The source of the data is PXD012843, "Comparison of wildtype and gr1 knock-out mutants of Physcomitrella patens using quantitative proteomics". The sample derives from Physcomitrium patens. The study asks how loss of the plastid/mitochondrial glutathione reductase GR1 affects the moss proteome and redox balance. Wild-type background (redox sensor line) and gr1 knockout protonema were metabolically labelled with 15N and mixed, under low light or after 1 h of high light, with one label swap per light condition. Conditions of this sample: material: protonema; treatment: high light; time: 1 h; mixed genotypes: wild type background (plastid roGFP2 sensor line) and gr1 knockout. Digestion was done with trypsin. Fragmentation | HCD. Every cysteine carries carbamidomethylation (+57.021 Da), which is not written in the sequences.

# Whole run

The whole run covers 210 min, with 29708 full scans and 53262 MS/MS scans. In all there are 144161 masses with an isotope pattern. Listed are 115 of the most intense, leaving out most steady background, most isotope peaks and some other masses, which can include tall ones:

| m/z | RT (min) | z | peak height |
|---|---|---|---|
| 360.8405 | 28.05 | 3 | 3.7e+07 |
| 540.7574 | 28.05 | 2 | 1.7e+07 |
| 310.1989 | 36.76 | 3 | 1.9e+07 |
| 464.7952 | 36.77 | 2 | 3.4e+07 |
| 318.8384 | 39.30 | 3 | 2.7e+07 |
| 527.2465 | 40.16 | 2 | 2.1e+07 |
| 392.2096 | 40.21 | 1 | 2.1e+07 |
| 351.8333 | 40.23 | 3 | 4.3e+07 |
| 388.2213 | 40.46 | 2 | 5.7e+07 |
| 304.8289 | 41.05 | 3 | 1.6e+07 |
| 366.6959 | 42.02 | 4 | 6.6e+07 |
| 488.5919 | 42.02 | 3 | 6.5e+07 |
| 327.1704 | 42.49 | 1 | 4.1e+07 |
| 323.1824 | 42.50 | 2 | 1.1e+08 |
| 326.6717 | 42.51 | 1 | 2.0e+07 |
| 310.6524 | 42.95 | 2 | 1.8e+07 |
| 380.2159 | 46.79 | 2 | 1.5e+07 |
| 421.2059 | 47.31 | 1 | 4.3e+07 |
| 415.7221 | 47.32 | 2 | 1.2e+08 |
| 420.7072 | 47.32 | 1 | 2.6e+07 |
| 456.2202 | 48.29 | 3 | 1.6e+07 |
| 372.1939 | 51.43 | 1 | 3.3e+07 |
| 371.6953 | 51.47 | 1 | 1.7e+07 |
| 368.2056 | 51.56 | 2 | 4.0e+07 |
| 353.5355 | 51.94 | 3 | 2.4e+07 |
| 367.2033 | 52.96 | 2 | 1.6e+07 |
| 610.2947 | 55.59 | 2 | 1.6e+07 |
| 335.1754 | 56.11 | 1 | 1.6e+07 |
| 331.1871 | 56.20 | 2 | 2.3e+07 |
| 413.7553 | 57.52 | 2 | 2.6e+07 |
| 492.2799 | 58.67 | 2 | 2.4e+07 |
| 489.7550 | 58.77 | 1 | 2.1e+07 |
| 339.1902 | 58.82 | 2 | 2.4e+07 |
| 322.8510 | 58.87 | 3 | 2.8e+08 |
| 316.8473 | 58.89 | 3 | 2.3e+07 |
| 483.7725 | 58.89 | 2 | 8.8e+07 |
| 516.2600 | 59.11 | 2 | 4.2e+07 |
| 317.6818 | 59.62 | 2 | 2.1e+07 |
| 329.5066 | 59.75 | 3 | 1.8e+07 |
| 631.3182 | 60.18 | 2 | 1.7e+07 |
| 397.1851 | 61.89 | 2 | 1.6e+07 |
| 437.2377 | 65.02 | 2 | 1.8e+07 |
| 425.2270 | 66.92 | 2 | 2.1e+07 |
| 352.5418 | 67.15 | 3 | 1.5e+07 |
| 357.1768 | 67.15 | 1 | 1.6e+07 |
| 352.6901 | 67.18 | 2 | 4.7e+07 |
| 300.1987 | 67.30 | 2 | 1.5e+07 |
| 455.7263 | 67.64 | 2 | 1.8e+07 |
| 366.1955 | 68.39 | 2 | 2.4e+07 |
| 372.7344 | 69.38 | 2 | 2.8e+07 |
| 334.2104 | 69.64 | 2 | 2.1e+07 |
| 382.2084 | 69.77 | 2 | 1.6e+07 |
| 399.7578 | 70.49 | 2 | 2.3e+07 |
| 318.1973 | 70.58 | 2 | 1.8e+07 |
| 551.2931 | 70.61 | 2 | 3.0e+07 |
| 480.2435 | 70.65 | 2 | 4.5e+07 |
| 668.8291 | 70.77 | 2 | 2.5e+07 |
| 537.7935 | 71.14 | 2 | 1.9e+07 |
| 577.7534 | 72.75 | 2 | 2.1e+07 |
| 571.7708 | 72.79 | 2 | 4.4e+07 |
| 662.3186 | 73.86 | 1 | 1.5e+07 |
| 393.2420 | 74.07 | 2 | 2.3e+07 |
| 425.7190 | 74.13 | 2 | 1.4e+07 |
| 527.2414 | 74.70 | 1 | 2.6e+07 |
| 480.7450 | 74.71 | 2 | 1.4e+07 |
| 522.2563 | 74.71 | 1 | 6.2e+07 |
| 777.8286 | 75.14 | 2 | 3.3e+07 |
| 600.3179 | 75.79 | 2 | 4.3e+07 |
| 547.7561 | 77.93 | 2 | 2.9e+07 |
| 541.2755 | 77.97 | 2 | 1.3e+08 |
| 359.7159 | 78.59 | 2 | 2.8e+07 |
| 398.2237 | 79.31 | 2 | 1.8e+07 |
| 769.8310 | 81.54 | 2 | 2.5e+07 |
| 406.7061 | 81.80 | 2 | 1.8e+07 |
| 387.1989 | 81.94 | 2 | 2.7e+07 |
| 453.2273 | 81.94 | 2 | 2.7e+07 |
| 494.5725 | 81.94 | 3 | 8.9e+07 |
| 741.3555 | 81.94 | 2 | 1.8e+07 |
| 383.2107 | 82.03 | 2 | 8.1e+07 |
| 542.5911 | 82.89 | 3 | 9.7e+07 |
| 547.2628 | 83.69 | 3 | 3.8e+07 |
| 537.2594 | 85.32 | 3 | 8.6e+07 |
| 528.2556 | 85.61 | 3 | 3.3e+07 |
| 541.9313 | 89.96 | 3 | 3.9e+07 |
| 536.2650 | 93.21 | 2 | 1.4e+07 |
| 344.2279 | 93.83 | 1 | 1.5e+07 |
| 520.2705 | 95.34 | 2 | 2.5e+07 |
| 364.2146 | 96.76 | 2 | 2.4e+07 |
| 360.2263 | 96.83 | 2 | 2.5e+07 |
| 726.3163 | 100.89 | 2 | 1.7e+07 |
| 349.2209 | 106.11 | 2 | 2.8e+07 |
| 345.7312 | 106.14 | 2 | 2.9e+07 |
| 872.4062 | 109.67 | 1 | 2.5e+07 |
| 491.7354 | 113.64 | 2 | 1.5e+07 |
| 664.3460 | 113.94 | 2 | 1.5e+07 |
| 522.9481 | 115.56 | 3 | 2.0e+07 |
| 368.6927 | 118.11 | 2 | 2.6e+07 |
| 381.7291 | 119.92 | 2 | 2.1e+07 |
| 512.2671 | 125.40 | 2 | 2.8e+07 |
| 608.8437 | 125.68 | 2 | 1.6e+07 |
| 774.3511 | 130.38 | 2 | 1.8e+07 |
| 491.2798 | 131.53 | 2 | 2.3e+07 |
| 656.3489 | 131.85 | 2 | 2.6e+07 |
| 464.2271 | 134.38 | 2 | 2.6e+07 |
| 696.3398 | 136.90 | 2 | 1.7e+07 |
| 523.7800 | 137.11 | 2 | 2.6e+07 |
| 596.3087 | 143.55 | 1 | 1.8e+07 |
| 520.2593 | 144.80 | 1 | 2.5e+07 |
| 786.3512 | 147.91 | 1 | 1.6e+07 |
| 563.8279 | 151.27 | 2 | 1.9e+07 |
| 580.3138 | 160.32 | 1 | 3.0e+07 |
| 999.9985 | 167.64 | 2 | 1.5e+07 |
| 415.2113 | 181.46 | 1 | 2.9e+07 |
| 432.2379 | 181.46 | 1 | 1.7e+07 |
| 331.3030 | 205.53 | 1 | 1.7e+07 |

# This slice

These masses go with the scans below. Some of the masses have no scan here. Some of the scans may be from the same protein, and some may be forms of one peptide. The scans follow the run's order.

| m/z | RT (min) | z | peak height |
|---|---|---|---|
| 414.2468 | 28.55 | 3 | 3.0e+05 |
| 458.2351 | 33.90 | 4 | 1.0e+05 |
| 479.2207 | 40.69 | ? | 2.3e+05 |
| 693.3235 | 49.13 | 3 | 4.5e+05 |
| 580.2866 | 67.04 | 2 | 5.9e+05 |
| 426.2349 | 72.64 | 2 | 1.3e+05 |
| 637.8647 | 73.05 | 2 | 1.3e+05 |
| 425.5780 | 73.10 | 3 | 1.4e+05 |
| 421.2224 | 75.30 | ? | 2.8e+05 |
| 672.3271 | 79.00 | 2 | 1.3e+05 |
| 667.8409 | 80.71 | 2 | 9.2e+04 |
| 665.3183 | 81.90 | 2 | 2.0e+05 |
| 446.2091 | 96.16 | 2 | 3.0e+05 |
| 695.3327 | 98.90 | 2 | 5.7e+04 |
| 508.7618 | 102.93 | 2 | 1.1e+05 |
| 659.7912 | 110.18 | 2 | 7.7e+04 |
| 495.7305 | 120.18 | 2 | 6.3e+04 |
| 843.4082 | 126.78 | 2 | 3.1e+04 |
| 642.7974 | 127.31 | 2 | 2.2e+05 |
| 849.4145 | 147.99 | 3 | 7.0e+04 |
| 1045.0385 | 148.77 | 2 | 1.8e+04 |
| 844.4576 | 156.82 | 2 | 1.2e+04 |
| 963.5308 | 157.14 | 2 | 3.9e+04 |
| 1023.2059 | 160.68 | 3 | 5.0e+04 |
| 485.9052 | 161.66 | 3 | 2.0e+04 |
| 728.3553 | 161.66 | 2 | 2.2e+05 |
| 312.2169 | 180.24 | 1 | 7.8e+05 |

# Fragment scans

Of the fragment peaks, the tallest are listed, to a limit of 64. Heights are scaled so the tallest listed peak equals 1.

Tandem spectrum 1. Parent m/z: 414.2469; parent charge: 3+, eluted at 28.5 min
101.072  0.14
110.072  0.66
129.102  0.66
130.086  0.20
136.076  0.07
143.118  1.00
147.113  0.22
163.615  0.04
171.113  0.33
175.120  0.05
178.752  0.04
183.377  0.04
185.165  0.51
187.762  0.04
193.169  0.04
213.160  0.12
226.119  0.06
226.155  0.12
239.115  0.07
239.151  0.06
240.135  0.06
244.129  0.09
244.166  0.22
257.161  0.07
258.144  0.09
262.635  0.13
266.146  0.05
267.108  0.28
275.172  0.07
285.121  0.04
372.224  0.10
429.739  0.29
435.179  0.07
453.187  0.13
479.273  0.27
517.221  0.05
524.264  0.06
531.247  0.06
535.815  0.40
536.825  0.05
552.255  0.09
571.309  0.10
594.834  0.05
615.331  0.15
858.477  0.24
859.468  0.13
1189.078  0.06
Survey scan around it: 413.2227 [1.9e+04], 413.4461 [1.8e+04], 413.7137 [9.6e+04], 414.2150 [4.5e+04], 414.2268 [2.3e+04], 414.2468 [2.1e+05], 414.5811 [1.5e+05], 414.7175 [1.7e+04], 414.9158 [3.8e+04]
Proposed peptide: AVLVDKDQKPK
Chance of being right: 99%
Runners-up: none close
From: 3-hydroxyisobutyryl-CoA hydrolase (LOC112291583, A9SE82)
What each peak is:
ion	m/z
imm(Q)	101.072
y1-H2O	129.102
y1-NH3	130.086
a2	143.118
y1	147.113
b2	171.113
int(VL-CO)	185.165
int(VL)	213.160
y2-H2O	226.155
int(DK)	244.129
y2	244.166
int(QK)	257.161
y6^2	372.224
y7^2	429.739
y8^2	479.273
y9^2	535.815
y7	858.477

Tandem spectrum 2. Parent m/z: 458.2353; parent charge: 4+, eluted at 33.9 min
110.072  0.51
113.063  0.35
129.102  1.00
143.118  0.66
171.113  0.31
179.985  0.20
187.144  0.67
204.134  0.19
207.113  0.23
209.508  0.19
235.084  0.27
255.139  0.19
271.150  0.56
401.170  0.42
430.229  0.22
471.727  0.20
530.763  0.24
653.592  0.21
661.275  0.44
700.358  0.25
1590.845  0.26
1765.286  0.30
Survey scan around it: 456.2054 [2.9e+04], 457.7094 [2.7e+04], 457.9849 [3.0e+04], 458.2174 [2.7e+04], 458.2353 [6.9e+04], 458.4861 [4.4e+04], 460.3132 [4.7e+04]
Proposed peptide: RNPSSNLTQDGTKPEGK isolated at M+1
Chance of being right: 90%
Runners-up: none close
From: Uncharacterized protein (LOC112274184, A0A2K1IRC2)
What each peak is:
ion	m/z
y1-H2O	129.102
y2	204.134
b2	271.150
y4	430.229
y9-NH3^2	471.727
y10^2	530.763
b13^2	700.358

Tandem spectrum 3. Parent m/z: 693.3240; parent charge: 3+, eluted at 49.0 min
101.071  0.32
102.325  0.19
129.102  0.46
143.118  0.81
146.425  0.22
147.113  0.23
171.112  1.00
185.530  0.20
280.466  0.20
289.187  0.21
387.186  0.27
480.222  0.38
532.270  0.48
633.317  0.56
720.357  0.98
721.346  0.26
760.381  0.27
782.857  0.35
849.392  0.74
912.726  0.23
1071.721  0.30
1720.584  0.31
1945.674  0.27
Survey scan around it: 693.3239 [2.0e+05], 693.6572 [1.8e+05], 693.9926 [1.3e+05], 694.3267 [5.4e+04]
Proposed peptide: VAEDVKSEDGAQESTGADAAK
Chance of being right: 90%
Runners-up: none close
From: CS domain-containing protein (LOC112290624, A0A2K1JKL0)
What each peak is:
ion	m/z
imm(Q)	101.071
y1-H2O	129.102
a2	143.118
y1	147.113
b2	171.112
y3	289.187
y4-NH3	387.186
y10-H2O^2	480.222
y6	532.270
y7	633.317
y8	720.357
y16^2	782.857
y9	849.392

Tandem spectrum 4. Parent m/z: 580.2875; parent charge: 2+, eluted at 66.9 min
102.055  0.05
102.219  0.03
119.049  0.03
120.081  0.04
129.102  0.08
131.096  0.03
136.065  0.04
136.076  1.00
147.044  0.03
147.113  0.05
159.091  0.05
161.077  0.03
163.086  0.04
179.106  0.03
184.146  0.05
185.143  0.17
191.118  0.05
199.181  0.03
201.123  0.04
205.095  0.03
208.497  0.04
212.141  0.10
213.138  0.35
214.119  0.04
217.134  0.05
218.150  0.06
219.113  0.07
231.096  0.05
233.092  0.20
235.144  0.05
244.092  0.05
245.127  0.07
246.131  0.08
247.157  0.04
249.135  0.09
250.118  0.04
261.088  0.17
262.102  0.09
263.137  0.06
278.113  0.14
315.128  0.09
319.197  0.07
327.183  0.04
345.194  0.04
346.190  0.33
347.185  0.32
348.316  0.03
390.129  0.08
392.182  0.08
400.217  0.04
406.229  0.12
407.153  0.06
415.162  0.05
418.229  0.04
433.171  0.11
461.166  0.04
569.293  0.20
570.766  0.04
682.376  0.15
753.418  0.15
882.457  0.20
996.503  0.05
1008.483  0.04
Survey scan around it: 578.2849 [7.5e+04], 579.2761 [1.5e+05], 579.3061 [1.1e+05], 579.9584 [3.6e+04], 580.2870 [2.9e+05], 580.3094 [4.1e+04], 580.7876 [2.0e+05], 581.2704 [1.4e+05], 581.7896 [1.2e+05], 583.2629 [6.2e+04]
Proposed peptide: YNEAIYSTAK
Chance of being right: 99%
Runners-up: none close
From: TPM domain-containing protein (LOC112284869, A0A2K1KAS2)
What each peak is:
ion	m/z
imm(E)	102.055
y1-H2O	129.102
imm(Y)	136.076
y1	147.113
y2-NH3	201.123
y2	218.150
int(NE)	244.092
a2	250.118
b2-NH3	261.088
b2	278.113
int(NEA)	315.128
y3	319.197
b3-NH3	390.129
y4	406.229
b3	407.153
b4-NH3	461.166
y5	569.293
y6	682.376
y7	753.418
y8	882.457
y9	996.503

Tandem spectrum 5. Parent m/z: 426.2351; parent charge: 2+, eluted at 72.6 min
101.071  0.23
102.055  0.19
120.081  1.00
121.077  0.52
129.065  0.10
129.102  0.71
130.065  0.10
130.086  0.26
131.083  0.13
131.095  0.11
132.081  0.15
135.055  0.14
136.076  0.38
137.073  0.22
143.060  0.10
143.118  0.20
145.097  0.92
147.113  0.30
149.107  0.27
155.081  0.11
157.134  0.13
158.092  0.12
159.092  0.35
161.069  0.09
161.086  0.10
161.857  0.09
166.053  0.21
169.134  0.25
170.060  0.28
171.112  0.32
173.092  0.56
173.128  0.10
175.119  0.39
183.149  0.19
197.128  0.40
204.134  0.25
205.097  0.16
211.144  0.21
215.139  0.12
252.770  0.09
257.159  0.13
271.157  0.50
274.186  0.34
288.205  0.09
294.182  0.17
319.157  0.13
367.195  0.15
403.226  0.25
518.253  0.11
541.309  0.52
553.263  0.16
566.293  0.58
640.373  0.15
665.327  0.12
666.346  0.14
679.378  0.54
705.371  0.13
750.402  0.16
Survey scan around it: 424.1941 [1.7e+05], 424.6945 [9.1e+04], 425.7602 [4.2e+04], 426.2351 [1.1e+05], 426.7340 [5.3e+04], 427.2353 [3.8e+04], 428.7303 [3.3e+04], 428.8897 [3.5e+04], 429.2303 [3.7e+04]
Proposed peptide: TALYEVR
Chance of being right: 99%
Runners-up: none close
From: SOUL heme-binding protein (LOC112281929, A0A2K1KLT3)
What each peak is:
ion	m/z
imm(E)	102.055
imm(Y)	136.076
a2	145.097
b2-H2O	155.081
y1-NH3	158.092
b2	173.092
y1	175.119
y2-NH3	257.159
y2	274.186
y6-NH3^2	367.195
y3	403.226
y4	566.293
y5	679.378
y6	750.402

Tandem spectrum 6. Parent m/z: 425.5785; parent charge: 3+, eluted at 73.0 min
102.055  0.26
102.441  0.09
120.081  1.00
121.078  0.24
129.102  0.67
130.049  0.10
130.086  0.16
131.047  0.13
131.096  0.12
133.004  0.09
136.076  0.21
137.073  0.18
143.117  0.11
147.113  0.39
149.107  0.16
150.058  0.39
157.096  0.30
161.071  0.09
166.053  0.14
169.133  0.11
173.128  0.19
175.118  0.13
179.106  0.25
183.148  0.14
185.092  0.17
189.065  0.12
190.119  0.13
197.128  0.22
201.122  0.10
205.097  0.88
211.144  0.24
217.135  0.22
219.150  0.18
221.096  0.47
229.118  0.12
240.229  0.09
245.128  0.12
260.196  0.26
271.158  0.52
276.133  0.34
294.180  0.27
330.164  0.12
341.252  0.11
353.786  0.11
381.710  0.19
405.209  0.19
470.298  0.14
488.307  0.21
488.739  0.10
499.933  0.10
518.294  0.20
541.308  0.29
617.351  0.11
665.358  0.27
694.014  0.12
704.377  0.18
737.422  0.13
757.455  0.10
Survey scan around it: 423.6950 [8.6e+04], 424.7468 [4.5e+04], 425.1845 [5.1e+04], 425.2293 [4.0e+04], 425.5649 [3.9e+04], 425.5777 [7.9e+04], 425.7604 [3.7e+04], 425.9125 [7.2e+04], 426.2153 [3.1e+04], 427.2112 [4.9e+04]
Proposed peptide: KLVETSEEVLK
Chance of being right: 90%
Runners-up: none close
From: Phospholipase D (LOC112273281, A0A2K1IV70)
What each peak is:
ion	m/z
imm(E)	102.055
y1-H2O	129.102
y1-NH3	130.086
y1	147.113
y2	260.196
b3	341.252
b4	470.298
y4	488.307
y5	617.351
y6	704.377

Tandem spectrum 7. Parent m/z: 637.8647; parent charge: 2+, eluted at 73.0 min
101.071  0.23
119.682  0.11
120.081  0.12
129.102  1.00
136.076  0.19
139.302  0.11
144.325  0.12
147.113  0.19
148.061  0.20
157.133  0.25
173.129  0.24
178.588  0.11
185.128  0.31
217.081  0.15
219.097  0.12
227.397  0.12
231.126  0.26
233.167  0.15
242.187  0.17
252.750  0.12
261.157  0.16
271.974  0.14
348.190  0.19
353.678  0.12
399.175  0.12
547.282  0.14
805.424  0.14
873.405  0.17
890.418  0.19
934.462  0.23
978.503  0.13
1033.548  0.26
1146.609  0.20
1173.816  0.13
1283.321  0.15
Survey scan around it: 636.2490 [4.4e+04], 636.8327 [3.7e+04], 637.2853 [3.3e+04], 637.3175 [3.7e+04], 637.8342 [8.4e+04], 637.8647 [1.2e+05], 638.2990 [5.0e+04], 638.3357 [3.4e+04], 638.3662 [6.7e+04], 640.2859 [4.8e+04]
Proposed peptide: KLVETSEEVLK
Chance of being right: 99%
Runners-up: none close
From: Phospholipase D (LOC112273281, A0A2K1IV70)
What each peak is:
ion	m/z
y1-H2O	129.102
y1	147.113
b2	242.187
y7	805.424
y8	934.462
y9	1033.548
y10	1146.609

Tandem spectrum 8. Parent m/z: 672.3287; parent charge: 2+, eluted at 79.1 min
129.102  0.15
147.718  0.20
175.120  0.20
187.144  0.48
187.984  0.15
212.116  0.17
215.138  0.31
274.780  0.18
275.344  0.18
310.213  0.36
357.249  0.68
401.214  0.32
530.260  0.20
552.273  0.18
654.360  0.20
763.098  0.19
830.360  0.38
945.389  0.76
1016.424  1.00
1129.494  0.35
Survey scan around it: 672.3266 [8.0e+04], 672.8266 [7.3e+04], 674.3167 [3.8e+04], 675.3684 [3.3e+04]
Proposed peptide: LTIADGQDEPER
Chance of being right: 99%
Runners-up: none close
From: Uncharacterized protein (LOC112274184, A0A2K1IRC2)
What each peak is:
ion	m/z
y1	175.120
a2	187.144
b2	215.138
b3-H2O	310.213
y3	401.214
y4	530.260
y7	830.360
y8	945.389
y9	1016.424
y10	1129.494

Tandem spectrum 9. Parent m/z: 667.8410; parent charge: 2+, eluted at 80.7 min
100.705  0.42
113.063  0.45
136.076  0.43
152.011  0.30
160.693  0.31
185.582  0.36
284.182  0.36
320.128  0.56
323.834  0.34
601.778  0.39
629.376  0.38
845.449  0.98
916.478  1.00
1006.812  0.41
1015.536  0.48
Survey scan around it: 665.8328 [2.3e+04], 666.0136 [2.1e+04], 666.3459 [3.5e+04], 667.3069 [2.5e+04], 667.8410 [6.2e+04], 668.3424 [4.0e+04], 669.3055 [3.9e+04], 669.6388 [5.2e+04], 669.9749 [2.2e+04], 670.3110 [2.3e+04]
Proposed peptide: ATM[Oxidation]VASEAIGNVR
Chance of being right: 90%
Runners-up: none close
From: Uncharacterized protein (LOC112283755, A9TKP2)
What each peak is:
ion	m/z
b3	320.128
y6	629.376
y8	845.449
y9	916.478
y10	1015.536

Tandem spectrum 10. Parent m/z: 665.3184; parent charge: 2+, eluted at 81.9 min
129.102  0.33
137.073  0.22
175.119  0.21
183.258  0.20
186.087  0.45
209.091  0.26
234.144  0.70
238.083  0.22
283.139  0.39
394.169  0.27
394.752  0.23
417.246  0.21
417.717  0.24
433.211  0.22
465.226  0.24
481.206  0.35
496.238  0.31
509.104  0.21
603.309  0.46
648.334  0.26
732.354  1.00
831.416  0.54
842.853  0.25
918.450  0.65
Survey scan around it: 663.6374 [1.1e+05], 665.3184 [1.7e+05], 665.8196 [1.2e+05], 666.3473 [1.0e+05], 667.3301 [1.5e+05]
Proposed peptide: EPGQSVEGELER
Chance of being right: 99%
Runners-up: none close
From: F-box domain-containing protein (LOC112278766, A0A7I4D3N3)
What each peak is:
ion	m/z
y1	175.119
int(GQ)	186.087
b2-H2O	209.091
int(PGQ)	283.139
b4-H2O	394.169
y3	417.246
b5-H2O	481.206
y5	603.309
y6	732.354
y7	831.416
y8	918.450

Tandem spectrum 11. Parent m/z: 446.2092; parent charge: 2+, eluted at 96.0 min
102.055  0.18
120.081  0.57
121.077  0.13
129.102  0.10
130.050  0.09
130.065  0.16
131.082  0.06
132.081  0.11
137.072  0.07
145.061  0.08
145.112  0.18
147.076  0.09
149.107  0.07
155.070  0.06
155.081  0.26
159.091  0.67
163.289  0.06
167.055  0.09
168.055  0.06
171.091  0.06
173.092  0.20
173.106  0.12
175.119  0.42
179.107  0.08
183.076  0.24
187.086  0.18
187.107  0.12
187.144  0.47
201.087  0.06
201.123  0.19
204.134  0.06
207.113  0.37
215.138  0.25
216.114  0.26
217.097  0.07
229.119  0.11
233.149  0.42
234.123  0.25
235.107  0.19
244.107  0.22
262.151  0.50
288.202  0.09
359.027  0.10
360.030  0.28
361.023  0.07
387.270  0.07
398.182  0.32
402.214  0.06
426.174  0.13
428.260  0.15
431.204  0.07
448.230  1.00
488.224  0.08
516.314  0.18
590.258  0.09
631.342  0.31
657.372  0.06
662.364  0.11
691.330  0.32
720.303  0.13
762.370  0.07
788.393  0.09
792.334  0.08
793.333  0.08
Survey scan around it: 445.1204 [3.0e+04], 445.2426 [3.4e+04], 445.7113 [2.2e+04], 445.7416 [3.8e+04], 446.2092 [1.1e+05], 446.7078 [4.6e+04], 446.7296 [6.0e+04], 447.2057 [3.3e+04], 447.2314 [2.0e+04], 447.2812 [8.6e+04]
Proposed peptide: EAGWWSR
Chance of being right: 95%
Runners-up: none close
From: CS domain-containing protein (LOC112290624, A0A2K1JKL0)
What each peak is:
ion	m/z
a1	102.055
imm(W)	159.091
a2	173.092
y1	175.119
b2-H2O	183.076
b2	201.087
y2	262.151
b4-H2O	426.174
y3-NH3	431.204
y3	448.230
y5	691.330
y6	762.370

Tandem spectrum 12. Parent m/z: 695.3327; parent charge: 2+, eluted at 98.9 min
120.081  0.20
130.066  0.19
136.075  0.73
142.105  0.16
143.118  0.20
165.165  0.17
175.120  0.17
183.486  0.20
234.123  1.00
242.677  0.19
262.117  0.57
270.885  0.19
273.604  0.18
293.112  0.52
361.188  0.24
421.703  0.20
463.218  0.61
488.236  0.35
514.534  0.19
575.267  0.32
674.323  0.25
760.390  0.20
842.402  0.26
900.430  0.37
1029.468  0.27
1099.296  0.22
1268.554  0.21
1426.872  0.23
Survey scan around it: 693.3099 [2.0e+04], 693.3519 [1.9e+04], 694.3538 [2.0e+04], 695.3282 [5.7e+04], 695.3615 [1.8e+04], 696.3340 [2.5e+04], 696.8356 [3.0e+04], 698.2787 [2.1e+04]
Proposed peptide: NFVEPEVSPEDK
Chance of being right: 99%
Runners-up: none close
From: Importin N-terminal domain-containing protein (LOC112280366, A0A2K1KWY3)
What each peak is:
ion	m/z
imm(F)	120.081
a2	234.123
b2	262.117
b3	361.188
y4	488.236
y5	575.267
y6	674.323
y8	900.430
y9	1029.468

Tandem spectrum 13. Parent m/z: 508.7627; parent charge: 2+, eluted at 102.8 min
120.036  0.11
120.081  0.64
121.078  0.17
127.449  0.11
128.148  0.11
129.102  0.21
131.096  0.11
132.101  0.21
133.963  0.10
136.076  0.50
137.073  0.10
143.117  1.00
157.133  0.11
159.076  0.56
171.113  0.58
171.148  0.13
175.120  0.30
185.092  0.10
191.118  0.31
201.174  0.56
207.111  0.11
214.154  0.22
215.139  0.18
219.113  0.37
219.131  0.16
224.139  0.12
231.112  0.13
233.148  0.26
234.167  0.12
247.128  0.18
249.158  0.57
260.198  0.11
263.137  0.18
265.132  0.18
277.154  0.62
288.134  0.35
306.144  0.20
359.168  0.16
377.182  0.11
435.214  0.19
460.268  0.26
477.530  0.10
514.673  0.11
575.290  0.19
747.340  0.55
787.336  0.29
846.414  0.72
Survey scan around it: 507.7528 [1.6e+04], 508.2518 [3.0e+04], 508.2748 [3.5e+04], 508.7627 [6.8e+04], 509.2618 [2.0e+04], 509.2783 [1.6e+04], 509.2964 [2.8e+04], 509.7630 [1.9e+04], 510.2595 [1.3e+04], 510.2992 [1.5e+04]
Proposed peptide: AVVGDDWVR
Chance of being right: 98%
Runners-up: none close
From: Exocyst subunit Exo70 family protein (LOC112283495, A0A7I4DX76)
What each peak is:
ion	m/z
a2	143.117
b2	171.113
y1	175.120
y3	460.268
y4	575.290
y6	747.340
y7	846.414

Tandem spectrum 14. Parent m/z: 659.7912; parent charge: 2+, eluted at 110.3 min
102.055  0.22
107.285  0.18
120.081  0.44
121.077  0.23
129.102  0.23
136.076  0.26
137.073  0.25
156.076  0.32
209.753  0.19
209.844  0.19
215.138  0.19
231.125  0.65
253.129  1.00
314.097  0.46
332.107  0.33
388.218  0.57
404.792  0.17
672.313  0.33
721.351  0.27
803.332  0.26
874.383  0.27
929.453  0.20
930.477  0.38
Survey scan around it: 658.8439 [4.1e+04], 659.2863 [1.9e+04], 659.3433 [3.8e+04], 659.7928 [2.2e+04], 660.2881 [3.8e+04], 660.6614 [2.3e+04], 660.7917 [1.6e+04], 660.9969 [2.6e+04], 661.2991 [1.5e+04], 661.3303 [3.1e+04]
Proposed peptide: DSEIAMGAYQPH
Chance of being right: 90%
Runners-up: none close
From: Phospholipase D (LOC112273281, A0A2K1IV70)
What each peak is:
ion	m/z
imm(E)	102.055
imm(Y)	136.076
y1	156.076
y2	253.129
b3-H2O	314.097
b3	332.107
y6	672.313
y8	874.383

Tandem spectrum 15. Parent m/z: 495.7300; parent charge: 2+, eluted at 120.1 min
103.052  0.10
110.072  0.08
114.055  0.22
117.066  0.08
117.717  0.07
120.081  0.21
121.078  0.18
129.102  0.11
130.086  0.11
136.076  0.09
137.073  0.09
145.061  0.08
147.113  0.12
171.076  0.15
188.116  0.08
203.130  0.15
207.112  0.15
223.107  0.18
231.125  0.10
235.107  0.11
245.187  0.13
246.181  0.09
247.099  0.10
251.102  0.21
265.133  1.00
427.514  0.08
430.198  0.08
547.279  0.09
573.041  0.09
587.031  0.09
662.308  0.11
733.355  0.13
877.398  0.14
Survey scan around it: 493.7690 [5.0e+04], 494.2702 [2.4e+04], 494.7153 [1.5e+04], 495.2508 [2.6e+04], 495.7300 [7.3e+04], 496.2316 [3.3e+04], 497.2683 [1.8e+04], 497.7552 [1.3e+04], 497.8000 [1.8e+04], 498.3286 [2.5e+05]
Proposed peptide: [Acetyl]-AGSADDWVK
Chance of being right: 99%
Runners-up: none close
From: 3-hydroxyisobutyryl-CoA hydrolase (LOC112291583, A9SE82)
What each peak is:
ion	m/z
b1	114.055
y1-H2O	129.102
y1-NH3	130.086
y1	147.113
b2	171.076
y2	246.181
y8-H2O^2	430.198
y4	547.279
y5	662.308
y6	733.355
y8	877.398

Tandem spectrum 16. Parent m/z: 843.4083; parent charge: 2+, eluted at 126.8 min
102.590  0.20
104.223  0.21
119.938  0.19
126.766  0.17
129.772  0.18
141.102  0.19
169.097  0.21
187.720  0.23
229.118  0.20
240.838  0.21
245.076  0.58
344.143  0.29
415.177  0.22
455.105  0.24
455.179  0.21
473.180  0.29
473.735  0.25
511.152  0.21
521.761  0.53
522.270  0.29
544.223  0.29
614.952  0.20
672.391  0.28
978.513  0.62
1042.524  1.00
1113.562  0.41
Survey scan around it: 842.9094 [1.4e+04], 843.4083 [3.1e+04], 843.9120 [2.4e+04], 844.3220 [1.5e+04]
Proposed peptide: EVDEVAPPPAATM[Oxidation]WR isolated at M+1
Chance of being right: 90%
Runners-up: none close
From: Uncharacterized protein (LOC112283755, A9TKP2)
What each peak is:
ion	m/z
b2	229.118
b3	344.143
b4-H2O	455.179
b4	473.180
y9^2	521.761
y9-CH4SO	978.513
y9	1042.524
y10	1113.562

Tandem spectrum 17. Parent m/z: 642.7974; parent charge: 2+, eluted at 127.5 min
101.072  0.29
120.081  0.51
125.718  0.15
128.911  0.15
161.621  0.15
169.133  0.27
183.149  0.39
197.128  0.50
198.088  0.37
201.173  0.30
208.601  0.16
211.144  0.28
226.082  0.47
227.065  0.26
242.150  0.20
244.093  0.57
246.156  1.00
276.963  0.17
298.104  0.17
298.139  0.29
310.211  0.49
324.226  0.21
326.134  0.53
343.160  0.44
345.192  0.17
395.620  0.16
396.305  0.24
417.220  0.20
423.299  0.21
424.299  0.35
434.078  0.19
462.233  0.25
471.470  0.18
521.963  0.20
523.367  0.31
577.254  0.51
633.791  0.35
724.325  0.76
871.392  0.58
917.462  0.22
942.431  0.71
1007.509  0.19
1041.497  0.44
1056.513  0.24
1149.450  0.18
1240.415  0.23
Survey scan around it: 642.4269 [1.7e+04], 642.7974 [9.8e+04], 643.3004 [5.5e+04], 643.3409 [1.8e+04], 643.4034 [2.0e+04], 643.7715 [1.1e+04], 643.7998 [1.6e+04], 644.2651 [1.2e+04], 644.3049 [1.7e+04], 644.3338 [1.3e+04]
Proposed peptide: QDVAFFDTDAR
Chance of being right: 99%
Runners-up: none close
From: Uncharacterized protein (LOC112283755, A9TKP2)
What each peak is:
ion	m/z
a1	101.072
imm(F)	120.081
b2-H2O	226.082
b2-NH3	227.065
b2	244.093
y2	246.156
b3-NH3	326.134
b3	343.160
y4	462.233
y5	577.254
p-H2O^2	633.791
y6	724.325
y7	871.392
y8	942.431
y9	1041.497

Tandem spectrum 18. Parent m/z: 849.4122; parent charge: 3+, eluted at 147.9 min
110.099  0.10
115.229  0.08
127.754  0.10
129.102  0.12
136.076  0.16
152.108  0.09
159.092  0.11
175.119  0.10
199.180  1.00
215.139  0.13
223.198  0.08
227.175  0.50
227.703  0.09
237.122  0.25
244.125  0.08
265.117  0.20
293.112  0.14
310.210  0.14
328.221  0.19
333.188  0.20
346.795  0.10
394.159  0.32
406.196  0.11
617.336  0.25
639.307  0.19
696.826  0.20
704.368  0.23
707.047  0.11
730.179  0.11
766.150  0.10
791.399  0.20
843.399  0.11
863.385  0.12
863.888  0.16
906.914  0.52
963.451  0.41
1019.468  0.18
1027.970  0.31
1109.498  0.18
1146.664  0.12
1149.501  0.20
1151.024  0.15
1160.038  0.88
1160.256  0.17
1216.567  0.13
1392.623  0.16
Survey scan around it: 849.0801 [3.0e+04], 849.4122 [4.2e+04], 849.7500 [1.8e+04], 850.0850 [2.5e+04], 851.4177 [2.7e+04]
Proposed peptide: ILTYEISWFDKDENSSGQVSAR isolated at M+1
Chance of being right: 99%
Runners-up: none close
From: Uncharacterized protein (LOC112283755, A9TKP2)
What each peak is:
ion	m/z
imm(Y)	136.076
imm(W)	159.092
y1	175.119
a2	199.180
int(LT)	215.139
b2	227.175
int(TY-CO)	237.122
int(TY)	265.117
int(YE)	293.112
b3-H2O	310.210
b3	328.221
y3	333.188
int(TYE)	394.159
int(YEI)	406.196
y6	617.336
y12^2	639.307
y13^2	696.826
y7	704.368
y8	791.399
p-NH3^3	843.399
y15^2	863.385
y15^2 isotope	863.888
y16^2	906.914
y17^2	963.451
y18-NH3^2	1019.468
y18^2	1027.970
y19^2	1109.498
y11	1149.501
y20-H2O^2	1151.024
y20^2	1160.038
y21^2	1216.567
y13	1392.623

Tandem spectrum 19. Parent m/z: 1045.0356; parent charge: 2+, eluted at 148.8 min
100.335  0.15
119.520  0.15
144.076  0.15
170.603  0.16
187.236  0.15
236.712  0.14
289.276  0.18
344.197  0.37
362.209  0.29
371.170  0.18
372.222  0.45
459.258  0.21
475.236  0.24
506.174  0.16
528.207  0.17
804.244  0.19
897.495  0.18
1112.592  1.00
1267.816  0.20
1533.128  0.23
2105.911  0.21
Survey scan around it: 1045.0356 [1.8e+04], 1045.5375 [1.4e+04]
Proposed peptide: IFTMIDQQPTINVESPGAK
Chance of being right: 60%
Runners-up: none close
From: Uncharacterized protein (LOC112283755, A9TKP2), if the peptide is right
What each peak is:
ion	m/z
b3-H2O	344.197
b3	362.209
y4	372.222
y5	459.258
b4-H2O	475.236
y11	1112.592

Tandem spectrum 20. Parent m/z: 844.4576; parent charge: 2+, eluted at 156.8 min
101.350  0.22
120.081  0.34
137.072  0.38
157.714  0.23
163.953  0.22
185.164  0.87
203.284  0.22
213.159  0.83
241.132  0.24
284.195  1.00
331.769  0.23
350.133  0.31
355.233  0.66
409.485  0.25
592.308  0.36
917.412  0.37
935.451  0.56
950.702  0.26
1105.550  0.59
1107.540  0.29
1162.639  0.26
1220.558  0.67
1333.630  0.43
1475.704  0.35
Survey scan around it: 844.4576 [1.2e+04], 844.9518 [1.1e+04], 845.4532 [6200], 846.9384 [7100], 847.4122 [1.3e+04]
Proposed peptide: LVAAIDGLEDVGGPSFK
Chance of being right: 90%
Runners-up: none close
From: TPM domain-containing protein (LOC112284869, A0A2K1KAS2)
What each peak is:
ion	m/z
imm(F)	120.081
a2	185.164
b2	213.159
b3	284.195
b4	355.233
y6	592.308
y9	935.451
y11	1105.550

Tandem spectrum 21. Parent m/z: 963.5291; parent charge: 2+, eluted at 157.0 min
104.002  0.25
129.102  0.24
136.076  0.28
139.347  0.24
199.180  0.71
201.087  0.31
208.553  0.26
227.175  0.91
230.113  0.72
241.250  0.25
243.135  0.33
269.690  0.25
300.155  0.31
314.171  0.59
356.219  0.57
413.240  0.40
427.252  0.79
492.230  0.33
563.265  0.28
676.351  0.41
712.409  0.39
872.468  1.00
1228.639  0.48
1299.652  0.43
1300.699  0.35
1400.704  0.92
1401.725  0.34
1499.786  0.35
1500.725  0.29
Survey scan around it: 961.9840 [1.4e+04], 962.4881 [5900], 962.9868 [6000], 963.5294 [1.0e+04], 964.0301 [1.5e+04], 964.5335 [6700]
Proposed peptide: ILEAVTAENLPVLATDEK
Chance of being right: 99%
Runners-up: none close
From: TPM domain-containing protein (LOC112284869, A0A2K1KAS2)
What each peak is:
ion	m/z
y1-H2O	129.102
a2	199.180
int(EA)	201.087
b2	227.175
int(LE)	243.135
int(EAV)	300.155
int(LEA)	314.171
b3	356.219
int(LEAV)	413.240
b4	427.252
y4	492.230
y5	563.265
y6	676.351
y8	872.468
y11	1228.639
y13	1400.704
y14	1499.786

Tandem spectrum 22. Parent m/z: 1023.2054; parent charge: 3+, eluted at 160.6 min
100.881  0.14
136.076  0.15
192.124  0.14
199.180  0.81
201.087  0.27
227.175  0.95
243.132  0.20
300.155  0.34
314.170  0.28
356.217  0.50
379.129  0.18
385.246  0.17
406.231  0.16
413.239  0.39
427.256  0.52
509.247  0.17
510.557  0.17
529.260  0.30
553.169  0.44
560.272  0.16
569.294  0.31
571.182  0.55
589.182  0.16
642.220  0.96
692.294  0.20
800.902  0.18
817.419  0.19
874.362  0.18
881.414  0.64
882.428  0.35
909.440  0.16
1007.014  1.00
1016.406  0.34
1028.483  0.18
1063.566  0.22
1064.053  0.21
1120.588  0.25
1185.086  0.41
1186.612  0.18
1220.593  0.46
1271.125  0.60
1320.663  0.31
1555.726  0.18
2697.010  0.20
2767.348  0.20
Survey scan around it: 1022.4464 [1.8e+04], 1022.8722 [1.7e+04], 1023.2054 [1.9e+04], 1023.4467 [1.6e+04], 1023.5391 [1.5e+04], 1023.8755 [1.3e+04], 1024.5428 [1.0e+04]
Proposed peptide: ILEAVTAENLPVLATDEKYNEAIYSTAK isolated at M+1
Chance of being right: 90%
Runners-up: none close
From: TPM domain-containing protein (LOC112284869, A0A2K1KAS2)
What each peak is:
ion	m/z
imm(Y)	136.076
a2	199.180
int(EA)	201.087
b2	227.175
int(LE)	243.132
int(EAV)	300.155
int(LEA)	314.170
b3	356.217
int(VLAT)	385.246
y4	406.231
int(LEAV)	413.239
b4	427.256
y5	569.294
y18^2	1007.014
y19^2	1063.566
y20^2	1120.588
y21^2	1185.086
y22^2	1220.593
y23^2	1271.125
y24^2	1320.663

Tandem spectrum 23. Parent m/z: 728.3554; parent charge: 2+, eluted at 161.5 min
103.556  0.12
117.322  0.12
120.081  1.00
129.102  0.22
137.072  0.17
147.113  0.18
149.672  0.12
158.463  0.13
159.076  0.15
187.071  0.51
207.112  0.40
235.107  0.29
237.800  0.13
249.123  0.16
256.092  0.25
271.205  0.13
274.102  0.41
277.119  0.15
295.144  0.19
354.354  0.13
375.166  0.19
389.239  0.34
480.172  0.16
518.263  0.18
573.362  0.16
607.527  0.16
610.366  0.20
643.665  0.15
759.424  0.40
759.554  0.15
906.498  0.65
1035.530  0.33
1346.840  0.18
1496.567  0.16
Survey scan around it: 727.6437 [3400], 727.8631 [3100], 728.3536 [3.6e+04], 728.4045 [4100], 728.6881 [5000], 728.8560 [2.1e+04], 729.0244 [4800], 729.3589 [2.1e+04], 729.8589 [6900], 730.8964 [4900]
Proposed peptide: ADSFEFADAILEK
Chance of being right: 99%
Runners-up: none close
From: TPM domain-containing protein (LOC112284869, A0A2K1KAS2)
What each peak is:
ion	m/z
imm(F)	120.081
y1-H2O	129.102
y1	147.113
a2	159.076
b2	187.071
int(SF-CO)	207.112
int(SF)	235.107
int(FE-CO)	249.123
b3-H2O	256.092
b3	274.102
int(FE)	277.119
y3	389.239
y9^2	518.263
y5	573.362
y7	759.424
y8	906.498
y9	1035.530

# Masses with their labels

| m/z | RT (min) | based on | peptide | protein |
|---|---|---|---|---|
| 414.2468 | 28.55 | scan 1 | AVLVDKDQKPK | 3-hydroxyisobutyryl-CoA hydrolase (A9SE82) |
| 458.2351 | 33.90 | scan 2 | RNPSSNLTQDGTKPEGK isolated at M+1 | Uncharacterized protein (A0A2K1IRC2) |
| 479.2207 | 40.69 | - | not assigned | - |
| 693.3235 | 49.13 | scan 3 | VAEDVKSEDGAQESTGADAAK | CS domain-containing protein (A0A2K1JKL0) |
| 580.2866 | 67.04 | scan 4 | YNEAIYSTAK | TPM domain-containing protein (A0A2K1KAS2) |
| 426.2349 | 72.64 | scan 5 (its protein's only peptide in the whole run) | TALYEVR | SOUL heme-binding protein (A0A2K1KLT3) (rests on one peptide) |
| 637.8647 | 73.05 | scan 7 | KLVETSEEVLK | Phospholipase D (A0A2K1IV70) |
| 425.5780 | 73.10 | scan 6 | KLVETSEEVLK | Phospholipase D (A0A2K1IV70) |
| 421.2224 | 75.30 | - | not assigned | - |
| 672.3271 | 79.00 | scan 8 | LTIADGQDEPER | Uncharacterized protein (A0A2K1IRC2) |
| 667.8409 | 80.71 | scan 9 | ATM[Oxidation]VASEAIGNVR | Uncharacterized protein (A9TKP2) |
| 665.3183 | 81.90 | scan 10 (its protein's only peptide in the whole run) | EPGQSVEGELER | F-box domain-containing protein (A0A7I4D3N3) (rests on one peptide) |
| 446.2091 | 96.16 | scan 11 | EAGWWSR | CS domain-containing protein (A0A2K1JKL0) |
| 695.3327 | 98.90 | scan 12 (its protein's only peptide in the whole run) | NFVEPEVSPEDK | Importin N-terminal domain-containing protein (A0A2K1KWY3) (rests on one peptide) |
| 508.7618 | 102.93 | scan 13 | AVVGDDWVR | Exocyst subunit Exo70 family protein (A0A7I4DX76) |
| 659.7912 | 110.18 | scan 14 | DSEIAMGAYQPH | Phospholipase D (A0A2K1IV70) |
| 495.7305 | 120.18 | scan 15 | [Acetyl]-AGSADDWVK | 3-hydroxyisobutyryl-CoA hydrolase (A9SE82) |
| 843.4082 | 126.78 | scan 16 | EVDEVAPPPAATM[Oxidation]WR isolated at M+1 | Uncharacterized protein (A9TKP2) |
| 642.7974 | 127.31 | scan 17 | QDVAFFDTDAR | Uncharacterized protein (A9TKP2) |
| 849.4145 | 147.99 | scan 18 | ILTYEISWFDKDENSSGQVSAR isolated at M+1 | Uncharacterized protein (A9TKP2) |
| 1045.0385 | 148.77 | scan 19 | IFTMIDQQPTINVESPGAK (uncertain) | Uncharacterized protein (A9TKP2), if the peptide is right |
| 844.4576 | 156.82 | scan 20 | LVAAIDGLEDVGGPSFK | TPM domain-containing protein (A0A2K1KAS2) |
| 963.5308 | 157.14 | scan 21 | ILEAVTAENLPVLATDEK | TPM domain-containing protein (A0A2K1KAS2) |
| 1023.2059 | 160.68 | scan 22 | ILEAVTAENLPVLATDEKYNEAIYSTAK isolated at M+1 | TPM domain-containing protein (A0A2K1KAS2) |
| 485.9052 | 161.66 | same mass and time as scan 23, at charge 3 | ADSFEFADAILEK | TPM domain-containing protein (A0A2K1KAS2) |
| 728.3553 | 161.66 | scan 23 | ADSFEFADAILEK | TPM domain-containing protein (A0A2K1KAS2) |
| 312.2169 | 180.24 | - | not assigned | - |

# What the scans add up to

- Scans 1 and 15: 2 peptides of 3-hydroxyisobutyryl-CoA hydrolase (LOC112291583, A9SE82). These scans cover residues 2-10 and 346-356 of its 391 residues.
- Scans 2 and 8: 2 peptides of Uncharacterized protein (LOC112274184, A0A2K1IRC2). These scans cover residues 100-111 and 274-290 of its 387 residues.
- Scans 3 and 11: 2 peptides of CS domain-containing protein (LOC112290624, A0A2K1JKL0). These scans cover residues 83-89 and 184-204 of its 205 residues.
- Scans 4, 20, 21, 22 and 23: 5 peptides of TPM domain-containing protein (LOC112284869, A0A2K1KAS2). These scans cover residues 154-166, 205-232 and 234-250 of its 297 residues.
- Scans 6, 7 and 14: 2 peptides of Phospholipase D (LOC112273281, A0A2K1IV70). These scans cover residues 36-46 and 690-701 of its 810 residues.
- Scans 9, 16, 17 and 18: 4 peptides of Uncharacterized protein (LOC112283755, A9TKP2). These scans cover residues 171-181, 694-708, 804-825 and 901-913 of its 1284 residues. Scan 19 may belong here too.